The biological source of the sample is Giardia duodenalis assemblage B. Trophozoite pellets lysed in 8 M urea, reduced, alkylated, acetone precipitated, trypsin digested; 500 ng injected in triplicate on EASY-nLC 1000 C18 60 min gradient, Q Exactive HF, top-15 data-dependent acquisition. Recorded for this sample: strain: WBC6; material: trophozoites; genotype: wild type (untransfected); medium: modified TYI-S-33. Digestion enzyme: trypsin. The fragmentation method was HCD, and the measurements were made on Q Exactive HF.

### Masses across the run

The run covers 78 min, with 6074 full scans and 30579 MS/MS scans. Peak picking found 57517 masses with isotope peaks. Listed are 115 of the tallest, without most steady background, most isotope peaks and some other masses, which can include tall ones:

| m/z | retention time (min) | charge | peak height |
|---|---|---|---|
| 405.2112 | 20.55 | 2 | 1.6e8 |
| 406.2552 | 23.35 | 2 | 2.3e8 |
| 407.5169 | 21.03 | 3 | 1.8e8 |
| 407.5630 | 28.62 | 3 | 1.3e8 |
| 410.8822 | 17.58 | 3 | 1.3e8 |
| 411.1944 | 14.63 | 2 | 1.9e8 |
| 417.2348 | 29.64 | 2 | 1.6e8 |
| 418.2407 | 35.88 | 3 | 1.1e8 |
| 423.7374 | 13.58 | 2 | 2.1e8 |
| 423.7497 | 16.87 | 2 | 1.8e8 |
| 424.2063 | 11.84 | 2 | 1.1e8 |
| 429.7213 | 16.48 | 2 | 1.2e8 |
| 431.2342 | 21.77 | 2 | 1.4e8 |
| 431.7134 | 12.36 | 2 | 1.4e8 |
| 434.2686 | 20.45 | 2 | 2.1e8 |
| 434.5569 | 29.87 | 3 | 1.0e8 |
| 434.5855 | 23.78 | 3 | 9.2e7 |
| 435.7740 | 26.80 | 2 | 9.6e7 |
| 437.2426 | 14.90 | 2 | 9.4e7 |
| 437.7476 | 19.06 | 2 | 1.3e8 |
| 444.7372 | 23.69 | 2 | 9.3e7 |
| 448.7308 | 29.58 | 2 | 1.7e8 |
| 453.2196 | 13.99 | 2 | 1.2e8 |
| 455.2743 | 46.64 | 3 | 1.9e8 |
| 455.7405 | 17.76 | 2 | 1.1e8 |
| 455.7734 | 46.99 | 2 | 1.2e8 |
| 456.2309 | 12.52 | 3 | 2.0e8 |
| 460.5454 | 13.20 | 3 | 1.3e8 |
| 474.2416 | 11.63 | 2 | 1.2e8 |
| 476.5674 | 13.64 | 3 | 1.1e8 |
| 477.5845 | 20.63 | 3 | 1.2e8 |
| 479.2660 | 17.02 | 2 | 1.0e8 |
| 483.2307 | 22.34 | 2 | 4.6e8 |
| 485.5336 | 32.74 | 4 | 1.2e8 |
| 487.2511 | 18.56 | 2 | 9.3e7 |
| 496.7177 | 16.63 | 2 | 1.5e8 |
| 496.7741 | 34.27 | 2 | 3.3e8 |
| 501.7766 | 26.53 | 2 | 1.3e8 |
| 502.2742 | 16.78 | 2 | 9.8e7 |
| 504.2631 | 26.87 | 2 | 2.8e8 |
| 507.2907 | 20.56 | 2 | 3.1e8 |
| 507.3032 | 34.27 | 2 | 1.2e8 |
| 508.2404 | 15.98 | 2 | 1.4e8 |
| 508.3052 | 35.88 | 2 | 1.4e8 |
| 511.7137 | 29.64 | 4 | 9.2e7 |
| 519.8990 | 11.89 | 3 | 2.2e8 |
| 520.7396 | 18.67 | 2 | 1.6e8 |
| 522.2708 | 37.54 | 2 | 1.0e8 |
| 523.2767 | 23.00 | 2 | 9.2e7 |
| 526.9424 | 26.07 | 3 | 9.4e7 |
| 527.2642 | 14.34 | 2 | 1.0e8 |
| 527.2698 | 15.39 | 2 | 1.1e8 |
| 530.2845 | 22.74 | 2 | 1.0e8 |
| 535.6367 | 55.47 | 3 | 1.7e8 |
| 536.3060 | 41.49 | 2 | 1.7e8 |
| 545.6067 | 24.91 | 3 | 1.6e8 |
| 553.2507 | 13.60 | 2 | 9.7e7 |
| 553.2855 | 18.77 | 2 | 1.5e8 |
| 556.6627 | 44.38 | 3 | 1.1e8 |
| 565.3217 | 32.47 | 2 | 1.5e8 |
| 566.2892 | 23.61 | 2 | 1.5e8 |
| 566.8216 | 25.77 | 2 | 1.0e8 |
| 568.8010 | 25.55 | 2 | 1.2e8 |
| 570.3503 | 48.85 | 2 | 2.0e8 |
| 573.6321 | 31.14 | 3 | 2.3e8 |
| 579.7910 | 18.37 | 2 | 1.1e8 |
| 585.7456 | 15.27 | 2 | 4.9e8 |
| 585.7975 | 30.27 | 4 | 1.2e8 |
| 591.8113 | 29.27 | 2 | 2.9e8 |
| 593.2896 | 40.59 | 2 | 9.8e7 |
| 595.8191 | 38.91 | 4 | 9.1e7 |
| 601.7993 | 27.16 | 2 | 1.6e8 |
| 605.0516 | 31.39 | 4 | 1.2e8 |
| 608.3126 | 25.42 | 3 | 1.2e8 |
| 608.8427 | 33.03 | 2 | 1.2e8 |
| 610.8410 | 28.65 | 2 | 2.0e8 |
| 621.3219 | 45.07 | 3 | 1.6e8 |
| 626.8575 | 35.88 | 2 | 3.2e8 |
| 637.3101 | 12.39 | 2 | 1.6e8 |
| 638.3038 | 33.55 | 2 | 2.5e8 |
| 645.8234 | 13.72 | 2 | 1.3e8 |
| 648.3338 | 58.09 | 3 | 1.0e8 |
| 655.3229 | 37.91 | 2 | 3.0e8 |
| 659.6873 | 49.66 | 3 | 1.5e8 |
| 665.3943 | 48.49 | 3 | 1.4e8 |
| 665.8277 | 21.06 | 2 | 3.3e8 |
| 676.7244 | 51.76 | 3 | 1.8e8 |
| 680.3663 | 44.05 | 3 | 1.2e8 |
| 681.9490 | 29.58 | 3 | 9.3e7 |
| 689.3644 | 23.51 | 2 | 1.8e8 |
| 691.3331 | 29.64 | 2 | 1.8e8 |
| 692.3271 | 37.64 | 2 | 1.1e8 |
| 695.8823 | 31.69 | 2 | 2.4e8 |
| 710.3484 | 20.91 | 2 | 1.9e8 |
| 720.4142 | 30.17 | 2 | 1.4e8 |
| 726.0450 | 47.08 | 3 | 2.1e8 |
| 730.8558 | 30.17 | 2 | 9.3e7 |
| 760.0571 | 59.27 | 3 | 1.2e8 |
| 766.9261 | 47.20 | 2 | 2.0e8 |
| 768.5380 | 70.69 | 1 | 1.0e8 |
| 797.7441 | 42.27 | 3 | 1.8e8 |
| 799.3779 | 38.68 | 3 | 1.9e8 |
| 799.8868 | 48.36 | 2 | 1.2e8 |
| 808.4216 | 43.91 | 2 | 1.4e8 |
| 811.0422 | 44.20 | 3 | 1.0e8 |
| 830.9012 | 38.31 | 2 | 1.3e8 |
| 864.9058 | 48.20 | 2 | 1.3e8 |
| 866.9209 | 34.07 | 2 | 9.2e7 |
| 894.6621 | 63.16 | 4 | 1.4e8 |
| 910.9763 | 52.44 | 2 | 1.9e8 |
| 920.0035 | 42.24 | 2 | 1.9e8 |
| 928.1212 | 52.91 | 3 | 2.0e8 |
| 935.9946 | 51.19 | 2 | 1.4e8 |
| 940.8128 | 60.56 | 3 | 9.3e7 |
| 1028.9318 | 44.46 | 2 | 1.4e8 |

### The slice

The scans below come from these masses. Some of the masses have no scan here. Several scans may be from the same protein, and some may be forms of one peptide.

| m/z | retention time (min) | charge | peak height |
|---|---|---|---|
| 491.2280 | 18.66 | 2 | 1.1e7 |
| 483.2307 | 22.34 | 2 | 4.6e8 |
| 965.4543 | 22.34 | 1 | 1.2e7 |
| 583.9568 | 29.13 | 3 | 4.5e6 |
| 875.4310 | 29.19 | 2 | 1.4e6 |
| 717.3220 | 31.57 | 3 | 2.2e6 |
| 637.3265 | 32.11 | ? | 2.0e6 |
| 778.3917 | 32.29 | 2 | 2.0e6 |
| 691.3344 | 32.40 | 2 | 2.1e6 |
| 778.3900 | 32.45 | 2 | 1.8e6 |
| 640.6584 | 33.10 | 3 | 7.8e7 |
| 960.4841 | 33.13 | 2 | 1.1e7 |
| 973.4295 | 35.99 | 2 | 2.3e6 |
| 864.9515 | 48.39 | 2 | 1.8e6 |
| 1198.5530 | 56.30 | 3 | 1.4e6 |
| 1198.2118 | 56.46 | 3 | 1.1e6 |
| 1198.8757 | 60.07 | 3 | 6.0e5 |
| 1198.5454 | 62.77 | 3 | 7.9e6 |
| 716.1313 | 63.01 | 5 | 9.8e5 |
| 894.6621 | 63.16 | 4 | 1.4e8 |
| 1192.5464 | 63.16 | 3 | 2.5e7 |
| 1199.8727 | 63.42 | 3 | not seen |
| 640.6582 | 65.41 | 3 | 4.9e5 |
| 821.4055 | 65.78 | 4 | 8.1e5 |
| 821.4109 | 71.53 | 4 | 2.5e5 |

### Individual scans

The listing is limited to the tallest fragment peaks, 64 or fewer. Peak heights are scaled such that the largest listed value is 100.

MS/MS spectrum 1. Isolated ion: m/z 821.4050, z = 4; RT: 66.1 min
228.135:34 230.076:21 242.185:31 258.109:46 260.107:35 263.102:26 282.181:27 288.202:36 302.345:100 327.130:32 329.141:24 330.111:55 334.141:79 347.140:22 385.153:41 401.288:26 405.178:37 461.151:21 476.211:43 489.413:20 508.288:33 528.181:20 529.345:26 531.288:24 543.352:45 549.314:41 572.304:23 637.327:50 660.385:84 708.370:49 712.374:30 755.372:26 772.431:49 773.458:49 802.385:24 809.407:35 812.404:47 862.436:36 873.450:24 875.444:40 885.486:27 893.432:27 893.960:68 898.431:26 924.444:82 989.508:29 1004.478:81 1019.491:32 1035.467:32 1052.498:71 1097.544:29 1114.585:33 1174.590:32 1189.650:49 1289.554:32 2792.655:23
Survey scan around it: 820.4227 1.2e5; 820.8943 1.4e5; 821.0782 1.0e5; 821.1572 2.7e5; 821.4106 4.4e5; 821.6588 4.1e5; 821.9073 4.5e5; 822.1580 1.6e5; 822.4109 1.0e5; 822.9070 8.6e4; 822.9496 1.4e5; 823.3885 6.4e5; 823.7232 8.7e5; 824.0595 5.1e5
Best candidate: LGGHAIYYELGANSNVGGKETVQDTAEVFSR
Reliability: 99%
Source protein: ornithine carbamoyltransferase (QR46_4600, A0A132NMX2)
Annotation:
* 228.135 = b_3
* 508.288 = y_4
* 549.314 = b_6
* 637.327 = y_5
* 708.370 = y_6
* 712.374 = b_7
* 755.372 = y_13^2+
* 809.407 = y_7
* 812.404 = y_15^2+
* 875.444 = b_8
* 924.444 = y_8
* 1004.478 = b_9
* 1019.491 = y_19^2+
* 1035.467 = y_9-NH3
* 1052.498 = y_9
* 1174.590 = b_11

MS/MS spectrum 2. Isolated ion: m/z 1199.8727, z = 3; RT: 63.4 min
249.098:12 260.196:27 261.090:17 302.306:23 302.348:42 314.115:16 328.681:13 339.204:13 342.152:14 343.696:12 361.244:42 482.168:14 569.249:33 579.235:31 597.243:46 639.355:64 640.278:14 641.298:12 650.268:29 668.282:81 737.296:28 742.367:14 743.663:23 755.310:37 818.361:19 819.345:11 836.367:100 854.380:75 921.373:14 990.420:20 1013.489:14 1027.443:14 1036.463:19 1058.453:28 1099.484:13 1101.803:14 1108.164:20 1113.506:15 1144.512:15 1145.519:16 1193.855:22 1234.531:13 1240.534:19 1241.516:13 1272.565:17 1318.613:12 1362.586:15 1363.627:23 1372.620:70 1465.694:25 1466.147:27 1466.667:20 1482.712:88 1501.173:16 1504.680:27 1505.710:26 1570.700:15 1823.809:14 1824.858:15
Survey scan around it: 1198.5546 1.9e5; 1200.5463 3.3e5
Best candidate: EMAQHASVPC(+57.02)INALDDFGHPLQMVC(+57.02)DFMTIK, carrying a sodium ion in place of a proton (+21.982 Da) at an undetermined site
Reliability: 40%
Source protein: ornithine carbamoyltransferase (QR46_4600, A0A132NMX2), if the peptide is right
Annotation:
* 260.196 = y_2
* 261.090 = b_2
* 314.115 = b_3-H2O
* 339.204 = internal PLQ
* 361.244 = y_3
* 569.249 = a_5
* 579.235 = b_5-H2O
* 597.243 = b_5
* 639.355 = y_5
* 650.268 = b_6-H2O
* 668.282 = b_6
* 737.296 = b_7-H2O
* 755.310 = b_7
* 836.367 = b_8-H2O
* 854.380 = b_8
* 1013.489 = y_8
* 1058.453 = b_19^2+
* 1144.512 = y_9
* 1145.519 = y_9 M+1
* 1193.855 = precursor-H2O^3+
* 1272.565 = y_10
* 1363.627 = y_23-H2O^2+
* 1372.620 = y_23^2+
* 1482.712 = y_12
* 1501.173 = y_26^2+
* 1504.680 = b_14-H2O

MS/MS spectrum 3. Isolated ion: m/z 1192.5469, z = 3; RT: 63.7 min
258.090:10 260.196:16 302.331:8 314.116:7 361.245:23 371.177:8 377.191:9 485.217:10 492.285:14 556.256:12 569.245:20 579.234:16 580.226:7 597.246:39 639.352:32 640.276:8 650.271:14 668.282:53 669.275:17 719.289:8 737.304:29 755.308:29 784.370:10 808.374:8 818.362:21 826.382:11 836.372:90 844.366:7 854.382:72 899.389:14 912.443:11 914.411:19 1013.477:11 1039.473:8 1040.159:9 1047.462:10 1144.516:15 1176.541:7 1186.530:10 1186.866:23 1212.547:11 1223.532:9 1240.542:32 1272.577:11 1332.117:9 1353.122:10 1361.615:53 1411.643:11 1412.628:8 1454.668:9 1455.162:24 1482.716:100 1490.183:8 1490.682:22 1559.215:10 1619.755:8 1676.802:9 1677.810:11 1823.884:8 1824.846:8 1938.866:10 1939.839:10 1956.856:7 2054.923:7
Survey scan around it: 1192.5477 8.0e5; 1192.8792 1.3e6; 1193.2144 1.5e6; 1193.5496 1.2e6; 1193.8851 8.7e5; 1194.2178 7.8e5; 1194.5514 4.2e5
Best candidate: EMAQHASVPC(+57.02)INALDDFGHPLQMVC(+57.02)DFMTIK
Reliability: 99%
Source protein: ornithine carbamoyltransferase (QR46_4600, A0A132NMX2)
Annotation:
* 258.090 = internal PC(+57.02)
* 260.196 = y_2
* 314.116 = b_3-H2O
* 361.245 = y_3
* 371.177 = internal PC(+57.02)I
* 485.217 = internal PC(+57.02)IN
* 492.285 = y_4
* 556.256 = internal PC(+57.02)INA
* 569.245 = a_5
* 579.234 = b_5-H2O
* 580.226 = b_5-NH3
* 597.246 = b_5
* 639.352 = y_5
* 650.271 = b_6-H2O
* 668.282 = b_6
* 737.304 = b_7-H2O
* 755.308 = b_7
* 826.382 = a_8
* 836.372 = b_8-H2O
* 854.382 = b_8
* 912.443 = y_15^2+
* 914.411 = y_7
* 1013.477 = y_8
* 1047.462 = b_19^2+
* 1144.516 = y_9
* 1176.541 = y_20^2+
* 1186.530 = precursor-H2O^3+
* 1186.866 = precursor-NH3^3+
* 1272.577 = y_10
* 1353.122 = y_23-NH3^2+
* 1361.615 = y_23^2+
* 1411.643 = b_25^2+
* 1454.668 = y_25^2+
* 1455.162 = y_25^2+ M+1
* 1482.716 = y_12
* 1490.183 = y_26^2+
* 1490.682 = y_26^2+ M+1
* 1619.755 = y_13
* 1676.802 = y_14
* 1677.810 = y_14 M+1
* 1823.884 = y_15
* 1938.866 = y_16
* 1939.839 = b_18-NH3
* 1956.856 = b_18

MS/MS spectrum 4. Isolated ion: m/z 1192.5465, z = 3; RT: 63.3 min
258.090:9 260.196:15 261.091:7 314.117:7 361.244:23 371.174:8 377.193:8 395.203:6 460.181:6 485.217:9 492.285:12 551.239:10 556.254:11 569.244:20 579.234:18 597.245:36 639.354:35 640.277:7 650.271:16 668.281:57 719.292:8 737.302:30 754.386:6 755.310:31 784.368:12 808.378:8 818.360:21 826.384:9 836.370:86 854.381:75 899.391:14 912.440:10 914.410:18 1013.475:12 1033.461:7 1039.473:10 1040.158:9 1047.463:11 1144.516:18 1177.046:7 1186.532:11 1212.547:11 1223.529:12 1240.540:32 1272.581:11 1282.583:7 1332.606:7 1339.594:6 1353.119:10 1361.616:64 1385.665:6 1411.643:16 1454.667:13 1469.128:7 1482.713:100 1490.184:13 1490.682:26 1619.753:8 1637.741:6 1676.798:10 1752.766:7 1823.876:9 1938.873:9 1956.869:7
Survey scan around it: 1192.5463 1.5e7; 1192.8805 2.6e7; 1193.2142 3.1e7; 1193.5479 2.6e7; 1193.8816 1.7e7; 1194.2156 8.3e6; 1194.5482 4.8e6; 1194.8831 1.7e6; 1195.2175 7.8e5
The same precursor as scan 3 and at about the same time. Shared peaks include scan 3's y_13, y_14, y_15, y_15^2+, y_16, y_23^2+, y_25^2+ and y_26^2+.
Best candidate: EMAQHASVPC(+57.02)INALDDFGHPLQMVC(+57.02)DFMTIK
Reliability: 99%
Source protein: ornithine carbamoyltransferase (QR46_4600, A0A132NMX2)
Annotation:
* 258.090 = internal PC(+57.02)
* 260.196 = y_2
* 261.091 = b_2
* 314.117 = b_3-H2O
* 361.244 = y_3
* 371.174 = internal PC(+57.02)I
* 395.203 = internal HASV
* 460.181 = b_4
* 485.217 = internal PC(+57.02)IN
* 492.285 = y_4
* 556.254 = internal PC(+57.02)INA
* 579.234 = b_5-H2O
* 597.245 = b_5
* 639.354 = y_5
* 650.271 = b_6-H2O
* 668.281 = b_6
* 737.302 = b_7-H2O
* 754.386 = y_6
* 755.310 = b_7
* 826.384 = a_8
* 836.370 = b_8-H2O
* 854.381 = b_8
* 912.440 = y_15^2+
* 914.410 = y_7
* 1013.475 = y_8
* 1047.463 = b_19^2+
* 1144.516 = y_9
* 1186.532 = precursor-H2O^3+
* 1272.581 = y_10
* 1353.119 = y_23-NH3^2+
* 1361.616 = y_23^2+
* 1385.665 = y_11
* 1411.643 = b_25^2+
* 1454.667 = y_25^2+
* 1469.128 = b_26^2+
* 1482.713 = y_12
* 1490.184 = y_26^2+
* 1490.682 = y_26^2+ M+1
* 1619.753 = y_13
* 1637.741 = b_15
* 1676.798 = y_14
* 1752.766 = b_16
* 1823.876 = y_15
* 1938.873 = y_16
* 1956.869 = b_18

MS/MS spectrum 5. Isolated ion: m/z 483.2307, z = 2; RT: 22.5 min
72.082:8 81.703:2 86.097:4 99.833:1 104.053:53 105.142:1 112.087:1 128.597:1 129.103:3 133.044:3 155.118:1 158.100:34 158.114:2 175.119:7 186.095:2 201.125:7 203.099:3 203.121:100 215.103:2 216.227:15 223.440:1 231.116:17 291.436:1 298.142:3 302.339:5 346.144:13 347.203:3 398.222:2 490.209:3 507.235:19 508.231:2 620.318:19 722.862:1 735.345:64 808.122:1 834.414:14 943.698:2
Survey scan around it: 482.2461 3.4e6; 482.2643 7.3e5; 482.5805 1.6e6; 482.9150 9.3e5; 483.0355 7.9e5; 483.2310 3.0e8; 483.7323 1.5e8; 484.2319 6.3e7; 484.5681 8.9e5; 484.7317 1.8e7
Best candidate: MVDIC(+57.02)TAR
Reliability: 99%
Source protein: ornithine carbamoyltransferase (QR46_4600, A0A132NMX2)
Annotation:
* 72.082 = imm(V)
* 86.097 = imm(L/I)
* 104.053 = imm(M)
* 112.087 = imm(R-NH3)
* 133.044 = imm(C(cam))
* 175.119 = y_1
* 203.121 = a_2
* 215.103 = internal VD
* 231.116 = b_2
* 346.144 = b_3
* 347.203 = y_3
* 490.209 = y_4-NH3
* 507.235 = y_4
* 620.318 = y_5
* 735.345 = y_6
* 834.414 = y_7

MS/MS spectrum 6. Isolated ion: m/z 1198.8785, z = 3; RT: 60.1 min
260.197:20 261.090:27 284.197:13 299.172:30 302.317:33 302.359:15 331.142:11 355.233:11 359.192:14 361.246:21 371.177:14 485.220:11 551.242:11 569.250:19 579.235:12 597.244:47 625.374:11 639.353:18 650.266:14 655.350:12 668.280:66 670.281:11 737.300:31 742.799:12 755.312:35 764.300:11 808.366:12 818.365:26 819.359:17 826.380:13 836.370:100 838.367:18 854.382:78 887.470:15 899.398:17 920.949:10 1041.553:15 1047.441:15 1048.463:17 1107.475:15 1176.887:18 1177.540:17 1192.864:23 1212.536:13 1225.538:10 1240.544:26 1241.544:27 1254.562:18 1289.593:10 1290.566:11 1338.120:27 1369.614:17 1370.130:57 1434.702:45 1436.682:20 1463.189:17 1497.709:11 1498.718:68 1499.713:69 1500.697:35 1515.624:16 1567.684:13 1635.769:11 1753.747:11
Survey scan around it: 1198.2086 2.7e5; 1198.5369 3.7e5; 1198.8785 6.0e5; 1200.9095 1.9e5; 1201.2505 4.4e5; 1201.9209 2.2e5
Best candidate: EMAQHASVPC(+57.02)IN(+0.98)ALDDFGHPLQMVC(+57.02)DFM(+15.99)TIK as its M+2 isotope
Reliability: 45%
Alternatives: EMAQHASVPC(+57.02)INALDDFGHPLQM(+15.99)VC(+57.02)DFMTIK as its M+3 isotope - 40%
Source protein: ornithine carbamoyltransferase (QR46_4600, A0A132NMX2)
Annotation under the best match:
* 260.197 = y_2
* 261.090 = b_2
* 331.142 = internal MAQ
* 361.246 = y_3
* 371.177 = internal PC(+57.02)I
* 569.250 = a_5
* 579.235 = b_5-H2O
* 597.244 = b_5
* 650.266 = b_6-H2O
* 655.350 = y_5
* 668.280 = b_6
* 670.281 = b_12^2+
* 737.300 = b_7-H2O
* 755.312 = b_7
* 836.370 = b_8-H2O
* 854.382 = b_8
* 1338.120 = y_23-CH4SO^2+
* 1370.130 = y_23^2+
* 1463.189 = y_25^2+
* 1498.718 = y_12
* 1499.713 = y_12 M+1
* 1635.769 = y_13
* 1753.747 = b_16

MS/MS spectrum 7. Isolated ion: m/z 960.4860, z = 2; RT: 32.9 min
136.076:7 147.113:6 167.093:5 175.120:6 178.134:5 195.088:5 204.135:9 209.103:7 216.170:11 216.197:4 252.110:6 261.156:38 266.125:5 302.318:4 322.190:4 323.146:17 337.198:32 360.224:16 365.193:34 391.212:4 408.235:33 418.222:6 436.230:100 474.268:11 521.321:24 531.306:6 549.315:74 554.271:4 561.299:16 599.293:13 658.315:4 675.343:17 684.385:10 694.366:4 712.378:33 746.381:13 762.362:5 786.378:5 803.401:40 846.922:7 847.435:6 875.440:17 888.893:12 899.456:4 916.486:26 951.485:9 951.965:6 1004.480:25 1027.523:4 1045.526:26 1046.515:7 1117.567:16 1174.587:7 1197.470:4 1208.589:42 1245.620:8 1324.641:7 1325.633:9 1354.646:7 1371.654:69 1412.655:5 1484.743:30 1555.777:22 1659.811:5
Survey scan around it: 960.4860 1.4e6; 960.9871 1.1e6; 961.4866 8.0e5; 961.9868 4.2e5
Against scan 1, the neutral mass is about 1362.63 Da lighter. Recurring here: scan 1's b_6, b_7, b_8, b_9 and b_11.
Best candidate: LGGHAIYYELGANSNVGGK
Reliability: 99%
Source protein: ornithine carbamoyltransferase (QR46_4600, A0A132NMX2)
Annotation:
* 136.076 = imm(Y)
* 147.113 = y_1
* 167.093 = internal GH-CO
* 195.088 = internal GH
* 204.135 = y_2
* 209.103 = internal HA
* 252.110 = internal GGH
* 261.156 = y_3
* 266.125 = internal GHA
* 322.190 = internal HAI
* 323.146 = internal GGHA
* 337.198 = a_4
* 360.224 = y_4
* 365.193 = b_4
* 408.235 = a_5
* 418.222 = b_5-H2O
* 436.230 = b_5
* 474.268 = y_5
* 521.321 = a_6
* 531.306 = b_6-H2O
* 549.315 = b_6
* 561.299 = y_6
* 658.315 = y_7-NH3
* 675.343 = y_7
* 684.385 = a_7
* 694.366 = b_7-H2O
* 712.378 = b_7
* 746.381 = y_8
* 786.378 = y_9-NH3
* 803.401 = y_9
* 846.922 = y_16^2+
* 875.440 = b_8
* 899.456 = y_10-NH3
* 916.486 = y_10
* 951.485 = precursor-H2O^2+
* 951.965 = precursor-NH3^2+
* 1004.480 = b_9
* 1027.523 = y_11-H2O
* 1045.526 = y_11
* 1117.567 = b_10
* 1174.587 = b_11
* 1208.589 = y_12
* 1245.620 = b_12
* 1371.654 = y_13
* 1484.743 = y_14
* 1555.777 = y_15
* 1659.811 = b_16

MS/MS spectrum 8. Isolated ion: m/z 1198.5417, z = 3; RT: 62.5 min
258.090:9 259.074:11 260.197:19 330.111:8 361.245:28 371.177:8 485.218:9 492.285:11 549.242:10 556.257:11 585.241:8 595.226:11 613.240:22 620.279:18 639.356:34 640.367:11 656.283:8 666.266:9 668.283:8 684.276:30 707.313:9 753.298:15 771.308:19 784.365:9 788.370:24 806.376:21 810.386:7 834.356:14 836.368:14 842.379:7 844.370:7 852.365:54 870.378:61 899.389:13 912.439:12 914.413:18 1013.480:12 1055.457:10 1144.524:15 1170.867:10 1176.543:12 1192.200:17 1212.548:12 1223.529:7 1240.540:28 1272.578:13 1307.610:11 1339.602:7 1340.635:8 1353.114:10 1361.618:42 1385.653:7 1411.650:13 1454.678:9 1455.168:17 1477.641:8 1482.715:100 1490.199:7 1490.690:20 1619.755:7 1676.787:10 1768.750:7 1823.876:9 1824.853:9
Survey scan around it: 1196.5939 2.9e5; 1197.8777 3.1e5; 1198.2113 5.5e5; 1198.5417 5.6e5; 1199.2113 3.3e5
Best candidate: EM(+15.99)AQHASVPC(+57.02)INALDDFGHPLQMVC(+57.02)DFMTIK as its M+2 isotope
Reliability: 99%
Source protein: ornithine carbamoyltransferase (QR46_4600, A0A132NMX2)
Annotation:
* 258.090 = internal PC(+57.02)
* 259.074 = b_2-H2O
* 260.197 = y_2
* 330.111 = b_3-H2O
* 361.245 = y_3
* 371.177 = internal PC(+57.02)I
* 485.218 = internal PC(+57.02)IN
* 492.285 = y_4
* 549.242 = b_5-CH4SO
* 556.257 = internal PC(+57.02)INA
* 585.241 = a_5
* 595.226 = b_5-H2O
* 613.240 = b_5
* 620.279 = b_6-CH4SO
* 639.356 = y_5
* 656.283 = a_6
* 666.266 = b_6-H2O
* 684.276 = b_6
* 707.313 = b_7-CH4SO
* 753.298 = b_7-H2O
* 771.308 = b_7
* 806.376 = b_8-CH4SO
* 810.386 = y_13^2+
* 842.379 = a_8
* 852.365 = b_8-H2O
* 870.378 = b_8
* 912.439 = y_15^2+
* 914.413 = y_7
* 1013.480 = y_8
* 1055.457 = b_19^2+
* 1144.524 = y_9
* 1176.543 = y_20^2+
* 1192.200 = precursor-NH3^3+
* 1212.548 = a_11
* 1223.529 = b_11-NH3
* 1240.540 = b_11
* 1272.578 = y_10
* 1339.602 = b_24^2+
* 1353.114 = y_23-NH3^2+
* 1361.618 = y_23^2+
* 1385.653 = y_11
* 1454.678 = y_25^2+
* 1455.168 = y_25^2+ M+1
* 1482.715 = y_12
* 1490.199 = y_26^2+
* 1490.690 = y_26^2+ M+1
* 1619.755 = y_13
* 1676.787 = y_14
* 1768.750 = b_16
* 1823.876 = y_15

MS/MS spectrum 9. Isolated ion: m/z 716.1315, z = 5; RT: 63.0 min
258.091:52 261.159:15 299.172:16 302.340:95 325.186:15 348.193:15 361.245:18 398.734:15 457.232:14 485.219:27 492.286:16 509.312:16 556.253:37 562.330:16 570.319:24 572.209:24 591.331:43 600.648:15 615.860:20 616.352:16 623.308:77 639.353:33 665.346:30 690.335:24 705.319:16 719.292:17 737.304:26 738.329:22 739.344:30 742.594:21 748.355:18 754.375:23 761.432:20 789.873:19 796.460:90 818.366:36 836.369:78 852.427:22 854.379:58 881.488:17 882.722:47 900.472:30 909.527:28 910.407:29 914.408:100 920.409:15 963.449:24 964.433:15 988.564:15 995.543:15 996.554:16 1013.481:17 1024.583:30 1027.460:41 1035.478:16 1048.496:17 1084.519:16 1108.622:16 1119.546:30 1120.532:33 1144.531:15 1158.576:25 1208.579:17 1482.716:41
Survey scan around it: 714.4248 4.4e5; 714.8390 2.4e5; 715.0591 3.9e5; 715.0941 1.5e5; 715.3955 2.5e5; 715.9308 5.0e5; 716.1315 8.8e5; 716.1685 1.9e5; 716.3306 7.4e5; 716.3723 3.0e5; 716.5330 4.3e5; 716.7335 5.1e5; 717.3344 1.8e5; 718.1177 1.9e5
Best candidate: EMAQHASVPC(+57.02)INALDDFGHPLQMVC(+57.02)DFMTIK as its M+1 isotope
Reliability: 90%
Source protein: ornithine carbamoyltransferase (QR46_4600, A0A132NMX2)
Annotation:
* 299.172 = internal INA
* 361.245 = y_3
* 485.219 = internal PC(+57.02)IN
* 492.286 = y_4
* 556.253 = internal PC(+57.02)INA
* 639.353 = y_5
* 705.319 = b_13^2+
* 737.304 = b_7-H2O
* 754.375 = y_6
* 836.369 = b_8-H2O
* 854.379 = b_8
* 914.408 = y_7
* 1013.481 = y_8
* 1027.460 = y_17^2+
* 1144.531 = y_9
* 1482.716 = y_12

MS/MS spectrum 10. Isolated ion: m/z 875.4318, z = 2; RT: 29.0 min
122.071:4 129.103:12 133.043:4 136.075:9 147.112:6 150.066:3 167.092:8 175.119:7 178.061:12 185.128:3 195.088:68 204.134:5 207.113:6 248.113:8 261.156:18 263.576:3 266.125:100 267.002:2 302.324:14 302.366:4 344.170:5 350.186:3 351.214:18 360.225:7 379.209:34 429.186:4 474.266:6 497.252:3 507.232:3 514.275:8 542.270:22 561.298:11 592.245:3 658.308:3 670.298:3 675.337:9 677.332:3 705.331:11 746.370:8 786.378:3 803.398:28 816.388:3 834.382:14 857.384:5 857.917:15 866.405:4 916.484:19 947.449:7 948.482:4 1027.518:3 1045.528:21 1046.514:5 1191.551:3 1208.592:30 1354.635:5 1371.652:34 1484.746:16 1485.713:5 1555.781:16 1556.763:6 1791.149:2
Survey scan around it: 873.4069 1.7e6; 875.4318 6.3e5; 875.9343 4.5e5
Against scan 7, this peptide measures about 170.11 Da lighter. The peaks in common include that scan's y_8, y_9, y_10, y_11, y_12, y_13, y_14 and y_15. Moved by the same mass: scan 7's b_4 to 195.088 (b_2 here), b_5 to 266.125 (b_3 here), b_6 to 379.209 (b_4 here), b_7 to 542.270 (b_5 here), b_8 to 705.331 (b_6 here).
Best candidate: GHAIYYELGANSNVGGK
Reliability: 99%
Source protein: ornithine carbamoyltransferase (QR46_4600, A0A132NMX2)
Annotation:
* 129.103 = y_1-H2O
* 136.075 = imm(Y)
* 147.112 = y_1
* 167.092 = a_2
* 185.128 = internal AI
* 195.088 = b_2
* 204.134 = y_2
* 248.113 = b_3-H2O
* 261.156 = y_3
* 266.125 = b_3
* 351.214 = a_4
* 360.225 = y_4
* 379.209 = b_4
* 474.266 = y_5
* 514.275 = a_5
* 542.270 = b_5
* 561.298 = y_6
* 658.308 = y_7-NH3
* 675.337 = y_7
* 677.332 = y_13-H2O^2+
* 705.331 = b_6
* 746.370 = y_8
* 786.378 = y_9-NH3
* 803.398 = y_9
* 834.382 = b_7
* 916.484 = y_10
* 947.449 = b_8
* 1027.518 = y_11-H2O
* 1045.528 = y_11
* 1191.551 = y_12-NH3
* 1208.592 = y_12
* 1354.635 = y_13-NH3
* 1371.652 = y_13
* 1484.746 = y_14
* 1555.781 = y_15

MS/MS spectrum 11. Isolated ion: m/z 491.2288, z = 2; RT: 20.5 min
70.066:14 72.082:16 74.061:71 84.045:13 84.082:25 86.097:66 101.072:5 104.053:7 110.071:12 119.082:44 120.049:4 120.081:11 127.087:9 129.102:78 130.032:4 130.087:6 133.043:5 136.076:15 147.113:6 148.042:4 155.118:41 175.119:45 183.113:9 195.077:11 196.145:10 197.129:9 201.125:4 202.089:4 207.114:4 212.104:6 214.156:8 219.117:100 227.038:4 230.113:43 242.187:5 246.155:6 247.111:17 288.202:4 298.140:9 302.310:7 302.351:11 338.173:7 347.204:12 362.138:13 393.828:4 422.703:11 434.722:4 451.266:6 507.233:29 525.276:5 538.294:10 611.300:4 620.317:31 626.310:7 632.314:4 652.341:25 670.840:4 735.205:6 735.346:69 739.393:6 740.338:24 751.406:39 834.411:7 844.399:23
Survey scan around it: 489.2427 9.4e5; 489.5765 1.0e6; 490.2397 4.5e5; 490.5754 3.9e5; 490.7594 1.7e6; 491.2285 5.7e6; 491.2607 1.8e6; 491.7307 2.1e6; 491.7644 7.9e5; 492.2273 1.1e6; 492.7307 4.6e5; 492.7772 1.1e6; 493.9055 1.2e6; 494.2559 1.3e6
Relative to scan 5, the neutral mass is about 16.00 Da heavier. Shared peaks include scan 5's y_1, y_3, y_4, y_5, y_6 and y_7. Moved by the same mass: that scan's b_2 to 247.111, b_3 to 362.138.
Best candidate: M(+15.99)VDIC(+57.02)TAR
Reliability: 99%
Source protein: ornithine carbamoyltransferase (QR46_4600, A0A132NMX2)
Annotation:
* 72.082 = imm(V)
* 74.061 = imm(T)
* 86.097 = imm(L/I)
* 104.053 = imm(M)
* 120.049 = a_1
* 133.043 = imm(C(cam))
* 175.119 = y_1
* 183.113 = b_2-CH4SO
* 219.117 = a_2
* 246.155 = y_2
* 247.111 = b_2
* 298.140 = b_3-CH4SO
* 347.204 = y_3
* 362.138 = b_3
* 507.233 = y_4
* 620.317 = y_5
* 735.346 = y_6
* 834.411 = y_7

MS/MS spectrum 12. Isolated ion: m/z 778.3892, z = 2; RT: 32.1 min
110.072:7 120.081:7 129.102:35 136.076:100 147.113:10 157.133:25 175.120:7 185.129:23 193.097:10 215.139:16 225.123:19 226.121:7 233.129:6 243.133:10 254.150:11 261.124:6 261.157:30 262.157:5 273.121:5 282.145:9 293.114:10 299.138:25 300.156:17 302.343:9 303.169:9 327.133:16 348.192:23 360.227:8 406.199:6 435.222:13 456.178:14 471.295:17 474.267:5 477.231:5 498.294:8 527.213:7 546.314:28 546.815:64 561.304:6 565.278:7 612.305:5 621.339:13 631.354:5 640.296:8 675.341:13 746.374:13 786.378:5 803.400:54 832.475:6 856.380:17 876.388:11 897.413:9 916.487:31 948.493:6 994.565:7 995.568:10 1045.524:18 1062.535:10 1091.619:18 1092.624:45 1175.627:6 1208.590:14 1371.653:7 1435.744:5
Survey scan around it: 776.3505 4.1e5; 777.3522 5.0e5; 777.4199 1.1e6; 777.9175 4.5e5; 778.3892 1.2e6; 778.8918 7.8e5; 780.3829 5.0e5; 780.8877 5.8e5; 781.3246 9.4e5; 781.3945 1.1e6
Compared with scan 10, this peptide measures about 194.09 Da lighter. Shared peaks include scan 10's y_6, y_7, y_8, y_9, y_10, y_11, y_12 and y_13. Shifted by that mass: that scan's b_4 to 185.129 (b_2 here), b_5 to 348.192 (b_3 here), b_7 to 640.296 (b_5 here).
Best candidate: AIYYELGANSNVGGK
Reliability: 99%
Source protein: ornithine carbamoyltransferase (QR46_4600, A0A132NMX2)
Annotation:
* 129.102 = y_1-H2O
* 136.076 = imm(Y)
* 147.113 = y_1
* 157.133 = a_2
* 185.129 = b_2
* 215.139 = internal EL-CO
* 225.123 = internal EL-H2O
* 243.133 = internal EL
* 261.157 = y_3
* 273.121 = internal ANS
* 282.145 = internal ELG-H2O
* 293.114 = internal YE
* 299.138 = internal YY-CO
* 300.156 = internal ELG
* 327.133 = internal YY
* 348.192 = b_3
* 360.227 = y_4
* 406.199 = internal YEL
* 456.178 = internal YYE
* 474.267 = y_5
* 561.304 = y_6
* 612.305 = a_5
* 640.296 = b_5
* 675.341 = y_7
* 746.374 = y_8
* 786.378 = y_9-NH3
* 803.400 = y_9
* 916.487 = y_10
* 1045.524 = y_11
* 1208.590 = y_12
* 1371.653 = y_13

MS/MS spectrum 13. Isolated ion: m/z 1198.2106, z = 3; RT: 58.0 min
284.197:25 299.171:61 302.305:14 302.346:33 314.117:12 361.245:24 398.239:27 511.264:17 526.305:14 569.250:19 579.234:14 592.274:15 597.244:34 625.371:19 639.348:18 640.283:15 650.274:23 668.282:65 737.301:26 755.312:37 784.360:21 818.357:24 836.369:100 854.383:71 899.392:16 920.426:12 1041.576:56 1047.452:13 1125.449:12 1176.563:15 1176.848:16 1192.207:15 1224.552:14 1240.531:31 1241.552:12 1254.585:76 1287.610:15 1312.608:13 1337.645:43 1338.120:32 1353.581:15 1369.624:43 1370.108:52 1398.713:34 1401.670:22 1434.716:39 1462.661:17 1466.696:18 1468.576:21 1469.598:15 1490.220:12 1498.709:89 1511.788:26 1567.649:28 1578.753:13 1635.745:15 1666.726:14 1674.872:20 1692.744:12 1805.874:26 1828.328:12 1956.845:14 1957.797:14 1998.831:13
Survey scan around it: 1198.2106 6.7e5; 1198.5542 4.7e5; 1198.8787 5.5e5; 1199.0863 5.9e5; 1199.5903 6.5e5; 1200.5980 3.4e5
Best candidate: EMAQHASVPC(+57.02)INALDDFGHPLQM(+15.99)VC(+57.02)DFMTIK as its M+1 isotope
Reliability: 90%
Source protein: ornithine carbamoyltransferase (QR46_4600, A0A132NMX2)
Annotation:
* 299.171 = internal INA
* 314.117 = b_3-H2O
* 361.245 = y_3
* 569.250 = a_5
* 579.234 = b_5-H2O
* 597.244 = b_5
* 639.348 = y_5
* 640.283 = a_6
* 650.274 = b_6-H2O
* 668.282 = b_6
* 737.301 = b_7-H2O
* 755.312 = b_7
* 836.369 = b_8-H2O
* 854.383 = b_8
* 920.426 = y_15^2+
* 1047.452 = b_19^2+
* 1192.207 = precursor-NH3^3+
* 1224.552 = b_11
* 1312.608 = y_22-NH3^2+
* 1369.624 = y_23^2+
* 1401.670 = y_11
* 1434.716 = y_12-CH4SO
* 1462.661 = y_25^2+
* 1498.709 = y_12
* 1635.745 = y_13
* 1666.726 = b_29^2+
* 1956.845 = b_18

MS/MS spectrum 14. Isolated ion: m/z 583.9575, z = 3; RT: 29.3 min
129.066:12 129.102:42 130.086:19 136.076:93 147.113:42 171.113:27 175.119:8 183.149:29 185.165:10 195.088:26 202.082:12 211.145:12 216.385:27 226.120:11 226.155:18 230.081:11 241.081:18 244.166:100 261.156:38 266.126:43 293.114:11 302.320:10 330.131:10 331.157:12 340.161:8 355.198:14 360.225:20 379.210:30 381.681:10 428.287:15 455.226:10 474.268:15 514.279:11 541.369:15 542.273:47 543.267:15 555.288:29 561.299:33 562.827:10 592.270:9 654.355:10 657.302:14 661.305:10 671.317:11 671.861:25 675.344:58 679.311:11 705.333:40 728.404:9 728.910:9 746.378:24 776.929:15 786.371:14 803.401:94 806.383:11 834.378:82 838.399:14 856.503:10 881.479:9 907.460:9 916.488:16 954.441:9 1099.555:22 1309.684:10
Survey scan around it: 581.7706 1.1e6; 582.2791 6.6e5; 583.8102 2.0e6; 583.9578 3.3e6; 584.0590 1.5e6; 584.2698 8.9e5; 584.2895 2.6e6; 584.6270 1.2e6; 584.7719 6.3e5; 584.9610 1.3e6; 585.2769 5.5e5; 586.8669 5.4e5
Same neutral mass as scan 10, in a different charge state and at about the same time. The peaks in common include scan 10's y_3, y_4, y_5, y_6, y_7, y_8, y_9 and y_10.
Best candidate: GHAIYYELGANSNVGGK
Reliability: 99%
Source protein: ornithine carbamoyltransferase (QR46_4600, A0A132NMX2)
Annotation:
* 129.066 = internal GA
* 129.102 = y_1-H2O
* 130.086 = y_1-NH3
* 136.076 = imm(Y)
* 147.113 = y_1
* 171.113 = internal LG
* 195.088 = b_2
* 202.082 = internal NS
* 261.156 = y_3
* 266.126 = b_3
* 293.114 = internal YE
* 360.225 = y_4
* 379.210 = b_4
* 474.268 = y_5
* 514.279 = a_5
* 542.273 = b_5
* 561.299 = y_6
* 675.344 = y_7
* 705.333 = b_6
* 746.378 = y_8
* 786.371 = y_9-NH3
* 803.401 = y_9
* 806.383 = a_7
* 834.378 = b_7
* 916.488 = y_10

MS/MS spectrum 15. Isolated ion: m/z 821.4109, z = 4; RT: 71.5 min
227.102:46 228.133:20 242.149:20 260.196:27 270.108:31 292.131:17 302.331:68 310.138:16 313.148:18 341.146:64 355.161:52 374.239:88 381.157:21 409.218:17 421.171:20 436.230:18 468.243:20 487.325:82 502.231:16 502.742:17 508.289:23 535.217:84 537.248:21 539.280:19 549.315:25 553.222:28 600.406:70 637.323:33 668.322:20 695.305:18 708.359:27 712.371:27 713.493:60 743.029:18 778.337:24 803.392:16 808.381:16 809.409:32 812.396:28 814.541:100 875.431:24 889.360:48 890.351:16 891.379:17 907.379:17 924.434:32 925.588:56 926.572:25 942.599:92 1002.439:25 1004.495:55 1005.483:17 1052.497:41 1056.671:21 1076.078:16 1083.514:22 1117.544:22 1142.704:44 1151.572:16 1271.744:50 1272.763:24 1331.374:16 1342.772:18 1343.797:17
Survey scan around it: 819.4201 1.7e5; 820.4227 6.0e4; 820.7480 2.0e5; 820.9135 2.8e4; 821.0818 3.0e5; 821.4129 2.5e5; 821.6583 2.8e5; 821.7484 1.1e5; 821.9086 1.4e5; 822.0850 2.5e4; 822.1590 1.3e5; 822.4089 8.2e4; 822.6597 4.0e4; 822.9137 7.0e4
Same precursor as scan 1, but 5 min later. The peaks in common include that scan's b_9, y_4, y_5, y_6, y_7, y_8, y_9 and y_15^2+.
Best candidate: LGGHAIYYELGANSNVGGKETVQDTAEVFSR
Reliability: 90%
Source protein: ornithine carbamoyltransferase (QR46_4600, A0A132NMX2)
Annotation:
* 228.133 = b_3
* 242.149 = internal LGA
* 409.218 = y_3
* 436.230 = b_5
* 502.742 = b_9^2+
* 508.289 = y_4
* 549.315 = b_6
* 637.323 = y_5
* 708.359 = y_6
* 712.371 = b_7
* 803.392 = y_23^3+
* 809.409 = y_7
* 812.396 = y_15^2+
* 875.431 = b_8
* 924.434 = y_8
* 1004.495 = b_9
* 1052.497 = y_9
* 1083.514 = y_21^2+
* 1117.544 = b_10
* 1151.572 = y_10

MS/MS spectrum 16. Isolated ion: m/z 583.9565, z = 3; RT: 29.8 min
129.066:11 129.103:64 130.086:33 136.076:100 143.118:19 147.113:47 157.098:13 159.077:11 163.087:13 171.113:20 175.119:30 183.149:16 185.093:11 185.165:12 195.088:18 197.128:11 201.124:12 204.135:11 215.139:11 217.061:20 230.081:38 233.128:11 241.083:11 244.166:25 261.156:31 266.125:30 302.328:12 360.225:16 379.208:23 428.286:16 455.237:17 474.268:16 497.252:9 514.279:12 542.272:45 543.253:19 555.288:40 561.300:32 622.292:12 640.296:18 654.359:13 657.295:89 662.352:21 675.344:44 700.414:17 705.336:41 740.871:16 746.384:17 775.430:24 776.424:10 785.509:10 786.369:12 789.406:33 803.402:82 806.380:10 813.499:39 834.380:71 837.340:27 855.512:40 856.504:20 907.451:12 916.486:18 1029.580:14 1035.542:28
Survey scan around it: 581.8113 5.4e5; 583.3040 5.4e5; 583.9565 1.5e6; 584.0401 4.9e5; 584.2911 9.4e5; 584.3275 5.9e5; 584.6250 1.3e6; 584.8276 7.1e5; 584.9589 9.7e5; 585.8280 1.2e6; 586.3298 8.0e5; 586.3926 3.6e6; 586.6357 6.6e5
The same neutral mass as scan 10, in a different charge state. Shared peaks include scan 10's y_3, y_4, y_5, y_6, y_7, y_8, y_9 and y_10.
Best candidate: GHAIYYELGANSNVGGK
Reliability: 99%
Source protein: ornithine carbamoyltransferase (QR46_4600, A0A132NMX2)
Annotation:
* 129.066 = internal GA
* 129.103 = y_1-H2O
* 130.086 = y_1-NH3
* 136.076 = imm(Y)
* 143.118 = internal LG-CO
* 147.113 = y_1
* 157.098 = internal VG
* 171.113 = internal LG
* 195.088 = b_2
* 204.135 = y_2
* 261.156 = y_3
* 266.125 = b_3
* 360.225 = y_4
* 379.208 = b_4
* 474.268 = y_5
* 514.279 = a_5
* 542.272 = b_5
* 561.300 = y_6
* 675.344 = y_7
* 705.336 = b_6
* 746.384 = y_8
* 786.369 = y_9-NH3
* 803.402 = y_9
* 806.380 = a_7
* 834.380 = b_7
* 916.486 = y_10

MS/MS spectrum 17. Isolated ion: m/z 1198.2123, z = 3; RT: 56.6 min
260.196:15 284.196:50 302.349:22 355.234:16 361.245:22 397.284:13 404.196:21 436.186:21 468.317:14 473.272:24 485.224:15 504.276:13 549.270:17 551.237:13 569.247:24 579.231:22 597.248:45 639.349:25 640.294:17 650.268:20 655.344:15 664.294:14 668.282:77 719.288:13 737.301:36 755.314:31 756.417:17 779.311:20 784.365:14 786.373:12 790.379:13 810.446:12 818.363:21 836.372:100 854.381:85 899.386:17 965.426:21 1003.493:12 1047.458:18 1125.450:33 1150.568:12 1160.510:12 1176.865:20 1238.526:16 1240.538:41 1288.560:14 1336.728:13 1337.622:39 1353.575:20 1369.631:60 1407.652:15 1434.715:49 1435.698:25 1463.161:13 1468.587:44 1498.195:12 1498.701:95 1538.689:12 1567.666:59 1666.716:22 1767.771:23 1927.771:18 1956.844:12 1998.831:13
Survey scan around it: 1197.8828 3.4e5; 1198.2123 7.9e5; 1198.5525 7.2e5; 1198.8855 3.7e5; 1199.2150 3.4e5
Best candidate: EMAQHASVPC(+57.02)INALDDFGHPLQM(+15.99)VC(+57.02)DFMTIK as its M+1 isotope
Reliability: 65%
Alternatives: EMAQHASVPC(+57.02)INALDDFGHPLQMVC(+57.02)DFM(+15.99)TIK as its M+1 isotope - 25%
Source protein: ornithine carbamoyltransferase (QR46_4600, A0A132NMX2)
Annotation under the best match:
* 260.196 = y_2
* 361.245 = y_3
* 569.247 = a_5
* 579.231 = b_5-H2O
* 597.248 = b_5
* 639.349 = y_5
* 650.268 = b_6-H2O
* 668.282 = b_6
* 737.301 = b_7-H2O
* 755.314 = b_7
* 836.372 = b_8-H2O
* 854.381 = b_8
* 1047.458 = b_19^2+
* 1160.510 = y_9
* 1288.560 = y_10
* 1337.622 = y_23-CH4SO^2+
* 1369.631 = y_23^2+
* 1434.715 = y_12-CH4SO
* 1498.195 = y_26^2+
* 1498.701 = y_12
* 1666.716 = b_29^2+
* 1956.844 = b_18

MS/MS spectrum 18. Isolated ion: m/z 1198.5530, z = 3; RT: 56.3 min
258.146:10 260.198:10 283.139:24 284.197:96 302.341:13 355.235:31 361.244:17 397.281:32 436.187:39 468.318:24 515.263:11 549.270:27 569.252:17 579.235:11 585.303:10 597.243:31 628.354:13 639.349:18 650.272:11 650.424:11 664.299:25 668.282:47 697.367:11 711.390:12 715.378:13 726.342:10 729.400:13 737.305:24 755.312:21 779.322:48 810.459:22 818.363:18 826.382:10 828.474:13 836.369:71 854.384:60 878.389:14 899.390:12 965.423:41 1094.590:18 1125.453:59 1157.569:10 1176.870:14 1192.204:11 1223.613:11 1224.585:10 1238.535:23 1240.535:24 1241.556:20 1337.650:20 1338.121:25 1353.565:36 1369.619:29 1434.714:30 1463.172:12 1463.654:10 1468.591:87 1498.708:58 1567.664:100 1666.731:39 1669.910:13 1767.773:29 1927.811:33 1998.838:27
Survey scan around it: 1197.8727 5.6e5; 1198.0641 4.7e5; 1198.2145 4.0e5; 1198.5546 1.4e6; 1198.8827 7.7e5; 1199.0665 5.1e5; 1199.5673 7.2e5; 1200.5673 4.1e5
Best candidate: EMAQHASVPC(+57.02)INALDDFGHPLQM(+15.99)VC(+57.02)DFMTIK as its M+2 isotope
Reliability: 85%
Source protein: ornithine carbamoyltransferase (QR46_4600, A0A132NMX2)
Annotation:
* 258.146 = internal ASV
* 260.198 = y_2
* 361.244 = y_3
* 569.252 = a_5
* 579.235 = b_5-H2O
* 585.303 = internal PLQM(+15.99)V
* 597.243 = b_5
* 639.349 = y_5
* 650.272 = b_6-H2O
* 668.282 = b_6
* 737.305 = b_7-H2O
* 755.312 = b_7
* 826.382 = a_8
* 836.369 = b_8-H2O
* 854.384 = b_8
* 1192.204 = precursor-NH3^3+
* 1337.650 = y_11-CH4SO
* 1369.619 = y_23^2+
* 1434.714 = y_12-CH4SO
* 1498.708 = y_12
* 1666.731 = b_29^2+

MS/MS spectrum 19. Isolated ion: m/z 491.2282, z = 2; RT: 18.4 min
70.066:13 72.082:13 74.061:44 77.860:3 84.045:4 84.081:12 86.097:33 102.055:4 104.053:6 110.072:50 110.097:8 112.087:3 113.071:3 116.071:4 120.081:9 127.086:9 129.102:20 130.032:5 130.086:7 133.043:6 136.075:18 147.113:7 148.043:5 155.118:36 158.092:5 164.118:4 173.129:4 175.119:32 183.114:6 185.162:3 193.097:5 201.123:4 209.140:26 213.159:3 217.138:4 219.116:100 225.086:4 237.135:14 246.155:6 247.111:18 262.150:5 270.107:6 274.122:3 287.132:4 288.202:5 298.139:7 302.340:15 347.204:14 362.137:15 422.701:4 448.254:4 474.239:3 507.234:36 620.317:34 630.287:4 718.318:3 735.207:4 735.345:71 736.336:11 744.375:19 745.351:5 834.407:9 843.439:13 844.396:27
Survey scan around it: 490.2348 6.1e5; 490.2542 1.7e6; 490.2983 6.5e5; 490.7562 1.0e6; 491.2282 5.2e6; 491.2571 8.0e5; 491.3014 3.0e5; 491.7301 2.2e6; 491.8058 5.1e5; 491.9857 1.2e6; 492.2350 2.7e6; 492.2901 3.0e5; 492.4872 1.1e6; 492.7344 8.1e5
The same precursor as scan 11, but 2 min earlier. Shared peaks include that scan's b_3, y_1, y_2, y_3, y_4, y_5, y_6 and y_7.
Best candidate: M(+15.99)VDIC(+57.02)TAR
Reliability: 99%
Source protein: ornithine carbamoyltransferase (QR46_4600, A0A132NMX2)
Annotation:
* 72.082 = imm(V)
* 74.061 = imm(T)
* 86.097 = imm(L/I)
* 104.053 = imm(M)
* 112.087 = imm(R-NH3)
* 133.043 = imm(C(cam))
* 158.092 = y_1-NH3
* 175.119 = y_1
* 183.114 = b_2-CH4SO
* 219.116 = a_2
* 246.155 = y_2
* 247.111 = b_2
* 274.122 = internal IC(+57.02)
* 298.139 = b_3-CH4SO
* 347.204 = y_3
* 362.137 = b_3
* 507.234 = y_4
* 620.317 = y_5
* 718.318 = y_6-NH3
* 735.345 = y_6
* 834.407 = y_7

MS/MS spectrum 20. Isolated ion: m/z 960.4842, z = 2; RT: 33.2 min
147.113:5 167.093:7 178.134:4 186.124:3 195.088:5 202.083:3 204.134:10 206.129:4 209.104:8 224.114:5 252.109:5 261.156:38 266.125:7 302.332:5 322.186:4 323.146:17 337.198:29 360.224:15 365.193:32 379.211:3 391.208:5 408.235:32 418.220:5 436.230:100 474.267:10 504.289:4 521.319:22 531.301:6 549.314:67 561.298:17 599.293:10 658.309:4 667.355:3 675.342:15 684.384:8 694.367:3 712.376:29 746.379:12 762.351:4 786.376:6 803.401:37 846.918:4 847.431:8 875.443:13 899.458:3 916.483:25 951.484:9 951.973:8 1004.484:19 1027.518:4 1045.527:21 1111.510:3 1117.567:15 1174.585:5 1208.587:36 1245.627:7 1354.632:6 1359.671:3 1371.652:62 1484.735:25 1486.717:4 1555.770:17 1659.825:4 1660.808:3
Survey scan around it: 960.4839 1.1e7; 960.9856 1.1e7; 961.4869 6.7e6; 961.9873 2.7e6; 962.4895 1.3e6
The same precursor as scan 7 and at about the same time. Shared peaks include scan 7's y_9, y_10, y_11, y_12, y_13, y_14, y_15 and y_16^2+.
Best candidate: LGGHAIYYELGANSNVGGK
Reliability: 99%
Source protein: ornithine carbamoyltransferase (QR46_4600, A0A132NMX2)
Annotation:
* 147.113 = y_1
* 167.093 = internal GH-CO
* 186.124 = y_2-H2O
* 195.088 = internal GH
* 202.083 = internal NS
* 204.134 = y_2
* 209.104 = internal HA
* 252.109 = internal GGH
* 261.156 = y_3
* 266.125 = internal GHA
* 322.186 = internal HAI
* 323.146 = internal GGHA
* 337.198 = a_4
* 360.224 = y_4
* 365.193 = b_4
* 379.211 = internal GHAI
* 408.235 = a_5
* 418.220 = b_5-H2O
* 436.230 = b_5
* 474.267 = y_5
* 521.319 = a_6
* 531.301 = b_6-H2O
* 549.314 = b_6
* 561.298 = y_6
* 658.309 = y_7-NH3
* 675.342 = y_7
* 684.384 = a_7
* 694.367 = b_7-H2O
* 712.376 = b_7
* 746.379 = y_8
* 786.376 = y_9-NH3
* 803.401 = y_9
* 846.918 = y_16^2+
* 875.443 = b_8
* 899.458 = y_10-NH3
* 916.483 = y_10
* 951.484 = precursor-H2O^2+
* 951.973 = precursor-NH3^2+
* 1004.484 = b_9
* 1027.518 = y_11-H2O
* 1045.527 = y_11
* 1117.567 = b_10
* 1174.585 = b_11
* 1208.587 = y_12
* 1245.627 = b_12
* 1354.632 = y_13-NH3
* 1359.671 = b_13
* 1371.652 = y_13
* 1484.735 = y_14
* 1555.770 = y_15
* 1659.825 = b_16

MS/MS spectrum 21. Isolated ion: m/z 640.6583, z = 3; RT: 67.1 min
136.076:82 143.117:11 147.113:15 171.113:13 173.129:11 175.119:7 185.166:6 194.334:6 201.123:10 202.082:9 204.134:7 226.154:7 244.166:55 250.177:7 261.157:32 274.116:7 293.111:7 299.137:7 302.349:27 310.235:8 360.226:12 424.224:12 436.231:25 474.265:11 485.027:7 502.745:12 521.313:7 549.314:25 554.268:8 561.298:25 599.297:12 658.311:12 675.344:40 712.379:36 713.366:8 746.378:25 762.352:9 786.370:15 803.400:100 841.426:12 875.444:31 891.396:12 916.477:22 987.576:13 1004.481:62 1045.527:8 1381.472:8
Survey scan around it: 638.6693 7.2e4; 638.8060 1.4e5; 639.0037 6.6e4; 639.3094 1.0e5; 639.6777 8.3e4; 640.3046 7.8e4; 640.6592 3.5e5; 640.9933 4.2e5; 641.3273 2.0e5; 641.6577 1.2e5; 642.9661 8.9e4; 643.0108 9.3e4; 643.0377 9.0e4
Same neutral mass as scan 20, in a different charge state, but 34 min later. Shared peaks include scan 20's y_4, y_5, y_6, y_7, y_8, y_9, y_10 and y_11.
Best candidate: LGGHAIYYELGANSNVGGK
Reliability: 99%
Source protein: ornithine carbamoyltransferase (QR46_4600, A0A132NMX2)
Annotation:
* 136.076 = imm(Y)
* 143.117 = a_2
* 147.113 = y_1
* 171.113 = b_2
* 202.082 = internal NS
* 204.134 = y_2
* 261.157 = y_3
* 293.111 = internal YE
* 360.226 = y_4
* 436.231 = b_5
* 474.265 = y_5
* 502.745 = b_9^2+
* 549.314 = b_6
* 561.298 = y_6
* 658.311 = y_7-NH3
* 675.344 = y_7
* 712.379 = b_7
* 746.378 = y_8
* 786.370 = y_9-NH3
* 803.400 = y_9
* 875.444 = b_8
* 916.477 = y_10
* 1004.481 = b_9
* 1045.527 = y_11

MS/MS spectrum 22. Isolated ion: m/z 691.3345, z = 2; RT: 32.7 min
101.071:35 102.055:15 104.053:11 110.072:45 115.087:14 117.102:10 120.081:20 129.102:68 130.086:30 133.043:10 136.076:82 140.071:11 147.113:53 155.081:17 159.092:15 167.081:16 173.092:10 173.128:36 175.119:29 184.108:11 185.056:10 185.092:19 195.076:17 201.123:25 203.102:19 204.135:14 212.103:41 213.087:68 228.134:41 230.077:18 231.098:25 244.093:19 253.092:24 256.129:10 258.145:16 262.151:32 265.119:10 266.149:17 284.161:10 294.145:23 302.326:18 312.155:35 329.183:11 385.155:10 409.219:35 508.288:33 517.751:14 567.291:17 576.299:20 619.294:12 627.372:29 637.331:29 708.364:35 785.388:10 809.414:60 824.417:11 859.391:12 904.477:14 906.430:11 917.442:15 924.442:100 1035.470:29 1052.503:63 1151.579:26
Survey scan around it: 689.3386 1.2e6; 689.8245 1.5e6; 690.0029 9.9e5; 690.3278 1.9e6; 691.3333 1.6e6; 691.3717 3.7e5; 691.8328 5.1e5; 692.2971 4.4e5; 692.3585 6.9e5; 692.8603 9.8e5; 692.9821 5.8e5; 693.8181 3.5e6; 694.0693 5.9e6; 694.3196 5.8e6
Relative to scan 1, this peptide measures about 1900.94 Da lighter. Recurring here: that scan's y_4, y_5, y_6, y_7, y_8 and y_9.
Best candidate: ETVQDTAEVFSR
Reliability: 99%
Source protein: ornithine carbamoyltransferase (QR46_4600, A0A132NMX2)
Annotation:
* 101.071 = imm(Q)
* 102.055 = a_1
* 120.081 = imm(F)
* 155.081 = internal TA-H2O
* 173.092 = internal TA
* 173.128 = internal TV-CO
* 175.119 = y_1
* 201.123 = internal TV
* 203.102 = a_2
* 213.087 = b_2-H2O
* 228.134 = internal VQ
* 231.098 = b_2
* 244.093 = internal QD
* 262.151 = y_2
* 312.155 = b_3-H2O
* 329.183 = internal TVQ
* 409.219 = y_3
* 508.288 = y_4
* 517.751 = y_9-H2O^2+
* 637.331 = y_5
* 708.364 = y_6
* 809.414 = y_7
* 906.430 = y_8-H2O
* 924.442 = y_8
* 1035.470 = y_9-NH3
* 1052.503 = y_9
* 1151.579 = y_10

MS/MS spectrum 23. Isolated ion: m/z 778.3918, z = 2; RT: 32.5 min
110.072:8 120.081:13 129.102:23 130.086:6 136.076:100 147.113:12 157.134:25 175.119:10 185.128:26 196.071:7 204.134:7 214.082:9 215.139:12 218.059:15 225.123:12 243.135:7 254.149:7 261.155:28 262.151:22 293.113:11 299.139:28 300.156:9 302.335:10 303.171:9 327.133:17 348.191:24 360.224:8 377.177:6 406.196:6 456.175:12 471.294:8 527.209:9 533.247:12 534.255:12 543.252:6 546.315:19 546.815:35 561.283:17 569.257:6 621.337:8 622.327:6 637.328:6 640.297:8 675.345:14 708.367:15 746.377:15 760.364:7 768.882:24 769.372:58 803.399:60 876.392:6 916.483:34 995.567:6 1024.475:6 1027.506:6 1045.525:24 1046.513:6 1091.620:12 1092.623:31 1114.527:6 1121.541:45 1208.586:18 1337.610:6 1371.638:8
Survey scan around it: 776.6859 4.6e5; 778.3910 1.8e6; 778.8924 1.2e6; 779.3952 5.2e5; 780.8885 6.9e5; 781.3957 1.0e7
Same precursor as scan 12 and at about the same time. Shared peaks include that scan's y_3, y_4, y_7, y_8, y_9, y_10, y_11 and y_12.
Best candidate: AIYYELGANSNVGGK
Reliability: 99%
Source protein: ornithine carbamoyltransferase (QR46_4600, A0A132NMX2)
Annotation:
* 129.102 = y_1-H2O
* 130.086 = y_1-NH3
* 136.076 = imm(Y)
* 147.113 = y_1
* 157.134 = a_2
* 185.128 = b_2
* 204.134 = y_2
* 215.139 = internal EL-CO
* 225.123 = internal EL-H2O
* 243.135 = internal EL
* 261.155 = y_3
* 293.113 = internal YE
* 299.139 = internal YY-CO
* 300.156 = internal ELG
* 327.133 = internal YY
* 348.191 = b_3
* 360.224 = y_4
* 406.196 = internal YEL
* 456.175 = internal YYE
* 569.257 = internal IYYE
* 640.297 = b_5
* 675.345 = y_7
* 746.377 = y_8
* 803.399 = y_9
* 916.483 = y_10
* 1027.506 = y_11-H2O
* 1045.525 = y_11
* 1208.586 = y_12

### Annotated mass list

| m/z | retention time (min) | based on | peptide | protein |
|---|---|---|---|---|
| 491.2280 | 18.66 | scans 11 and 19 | M(+15.99)VDIC(+57.02)TAR | ornithine carbamoyltransferase (A0A132NMX2) |
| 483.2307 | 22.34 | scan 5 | MVDIC(+57.02)TAR | ornithine carbamoyltransferase (A0A132NMX2) |
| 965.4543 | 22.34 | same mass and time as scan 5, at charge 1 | MVDIC(+57.02)TAR | ornithine carbamoyltransferase (A0A132NMX2) |
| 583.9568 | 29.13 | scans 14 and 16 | GHAIYYELGANSNVGGK | ornithine carbamoyltransferase (A0A132NMX2) |
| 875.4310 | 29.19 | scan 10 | GHAIYYELGANSNVGGK | ornithine carbamoyltransferase (A0A132NMX2) |
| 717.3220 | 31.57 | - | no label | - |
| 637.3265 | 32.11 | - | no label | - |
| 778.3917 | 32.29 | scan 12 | AIYYELGANSNVGGK | ornithine carbamoyltransferase (A0A132NMX2) |
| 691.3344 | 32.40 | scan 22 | ETVQDTAEVFSR | ornithine carbamoyltransferase (A0A132NMX2) |
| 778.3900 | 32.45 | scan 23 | AIYYELGANSNVGGK | ornithine carbamoyltransferase (A0A132NMX2) |
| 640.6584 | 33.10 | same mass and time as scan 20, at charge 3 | LGGHAIYYELGANSNVGGK | ornithine carbamoyltransferase (A0A132NMX2) |
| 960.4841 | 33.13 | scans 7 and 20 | LGGHAIYYELGANSNVGGK | ornithine carbamoyltransferase (A0A132NMX2) |
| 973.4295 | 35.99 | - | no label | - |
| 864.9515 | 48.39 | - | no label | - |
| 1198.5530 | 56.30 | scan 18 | EMAQHASVPC(+57.02)INALDDFGHPLQM(+15.99)VC(+57.02)DFMTIK as its M+2 isotope | ornithine carbamoyltransferase (A0A132NMX2) |
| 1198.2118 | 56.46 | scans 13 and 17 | EMAQHASVPC(+57.02)INALDDFGHPLQM(+15.99)VC(+57.02)DFMTIK as its M+1 isotope | ornithine carbamoyltransferase (A0A132NMX2) |
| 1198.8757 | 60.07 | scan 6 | EMAQHASVPC(+57.02)IN(+0.98)ALDDFGHPLQMVC(+57.02)DFM(+15.99)TIK as its M+2 isotope (modification uncertain) | ornithine carbamoyltransferase (A0A132NMX2) |
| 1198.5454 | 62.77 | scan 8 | EM(+15.99)AQHASVPC(+57.02)INALDDFGHPLQMVC(+57.02)DFMTIK as its M+2 isotope | ornithine carbamoyltransferase (A0A132NMX2) |
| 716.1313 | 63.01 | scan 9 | EMAQHASVPC(+57.02)INALDDFGHPLQMVC(+57.02)DFMTIK as its M+1 isotope | ornithine carbamoyltransferase (A0A132NMX2) |
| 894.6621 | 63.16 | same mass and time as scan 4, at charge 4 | EMAQHASVPC(+57.02)INALDDFGHPLQMVC(+57.02)DFMTIK | ornithine carbamoyltransferase (A0A132NMX2) |
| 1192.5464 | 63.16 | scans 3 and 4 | EMAQHASVPC(+57.02)INALDDFGHPLQMVC(+57.02)DFMTIK | ornithine carbamoyltransferase (A0A132NMX2) |
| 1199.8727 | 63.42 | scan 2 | EMAQHASVPC(+57.02)INALDDFGHPLQMVC(+57.02)DFMTIK + a sodium ion in place of a proton (+21.982 Da) (site open) (only a guess) | ornithine carbamoyltransferase (A0A132NMX2), if the peptide is right |
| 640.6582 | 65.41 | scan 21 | LGGHAIYYELGANSNVGGK | ornithine carbamoyltransferase (A0A132NMX2) |
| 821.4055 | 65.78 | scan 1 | LGGHAIYYELGANSNVGGKETVQDTAEVFSR | ornithine carbamoyltransferase (A0A132NMX2) |
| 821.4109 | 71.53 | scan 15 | LGGHAIYYELGANSNVGGKETVQDTAEVFSR | ornithine carbamoyltransferase (A0A132NMX2) |

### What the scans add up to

- Scans 1, 3, 4, 5, 6, 7, 8, 9, 10, 11, 12, 13, 14, 15, 16, 17, 18, 19, 20, 21, 22 and 23: 7 peptides of ornithine carbamoyltransferase (QR46_4600, A0A132NMX2). These scans cover residues 86-124 and 133-163 of its 345 residues. Scan 2 may belong here too.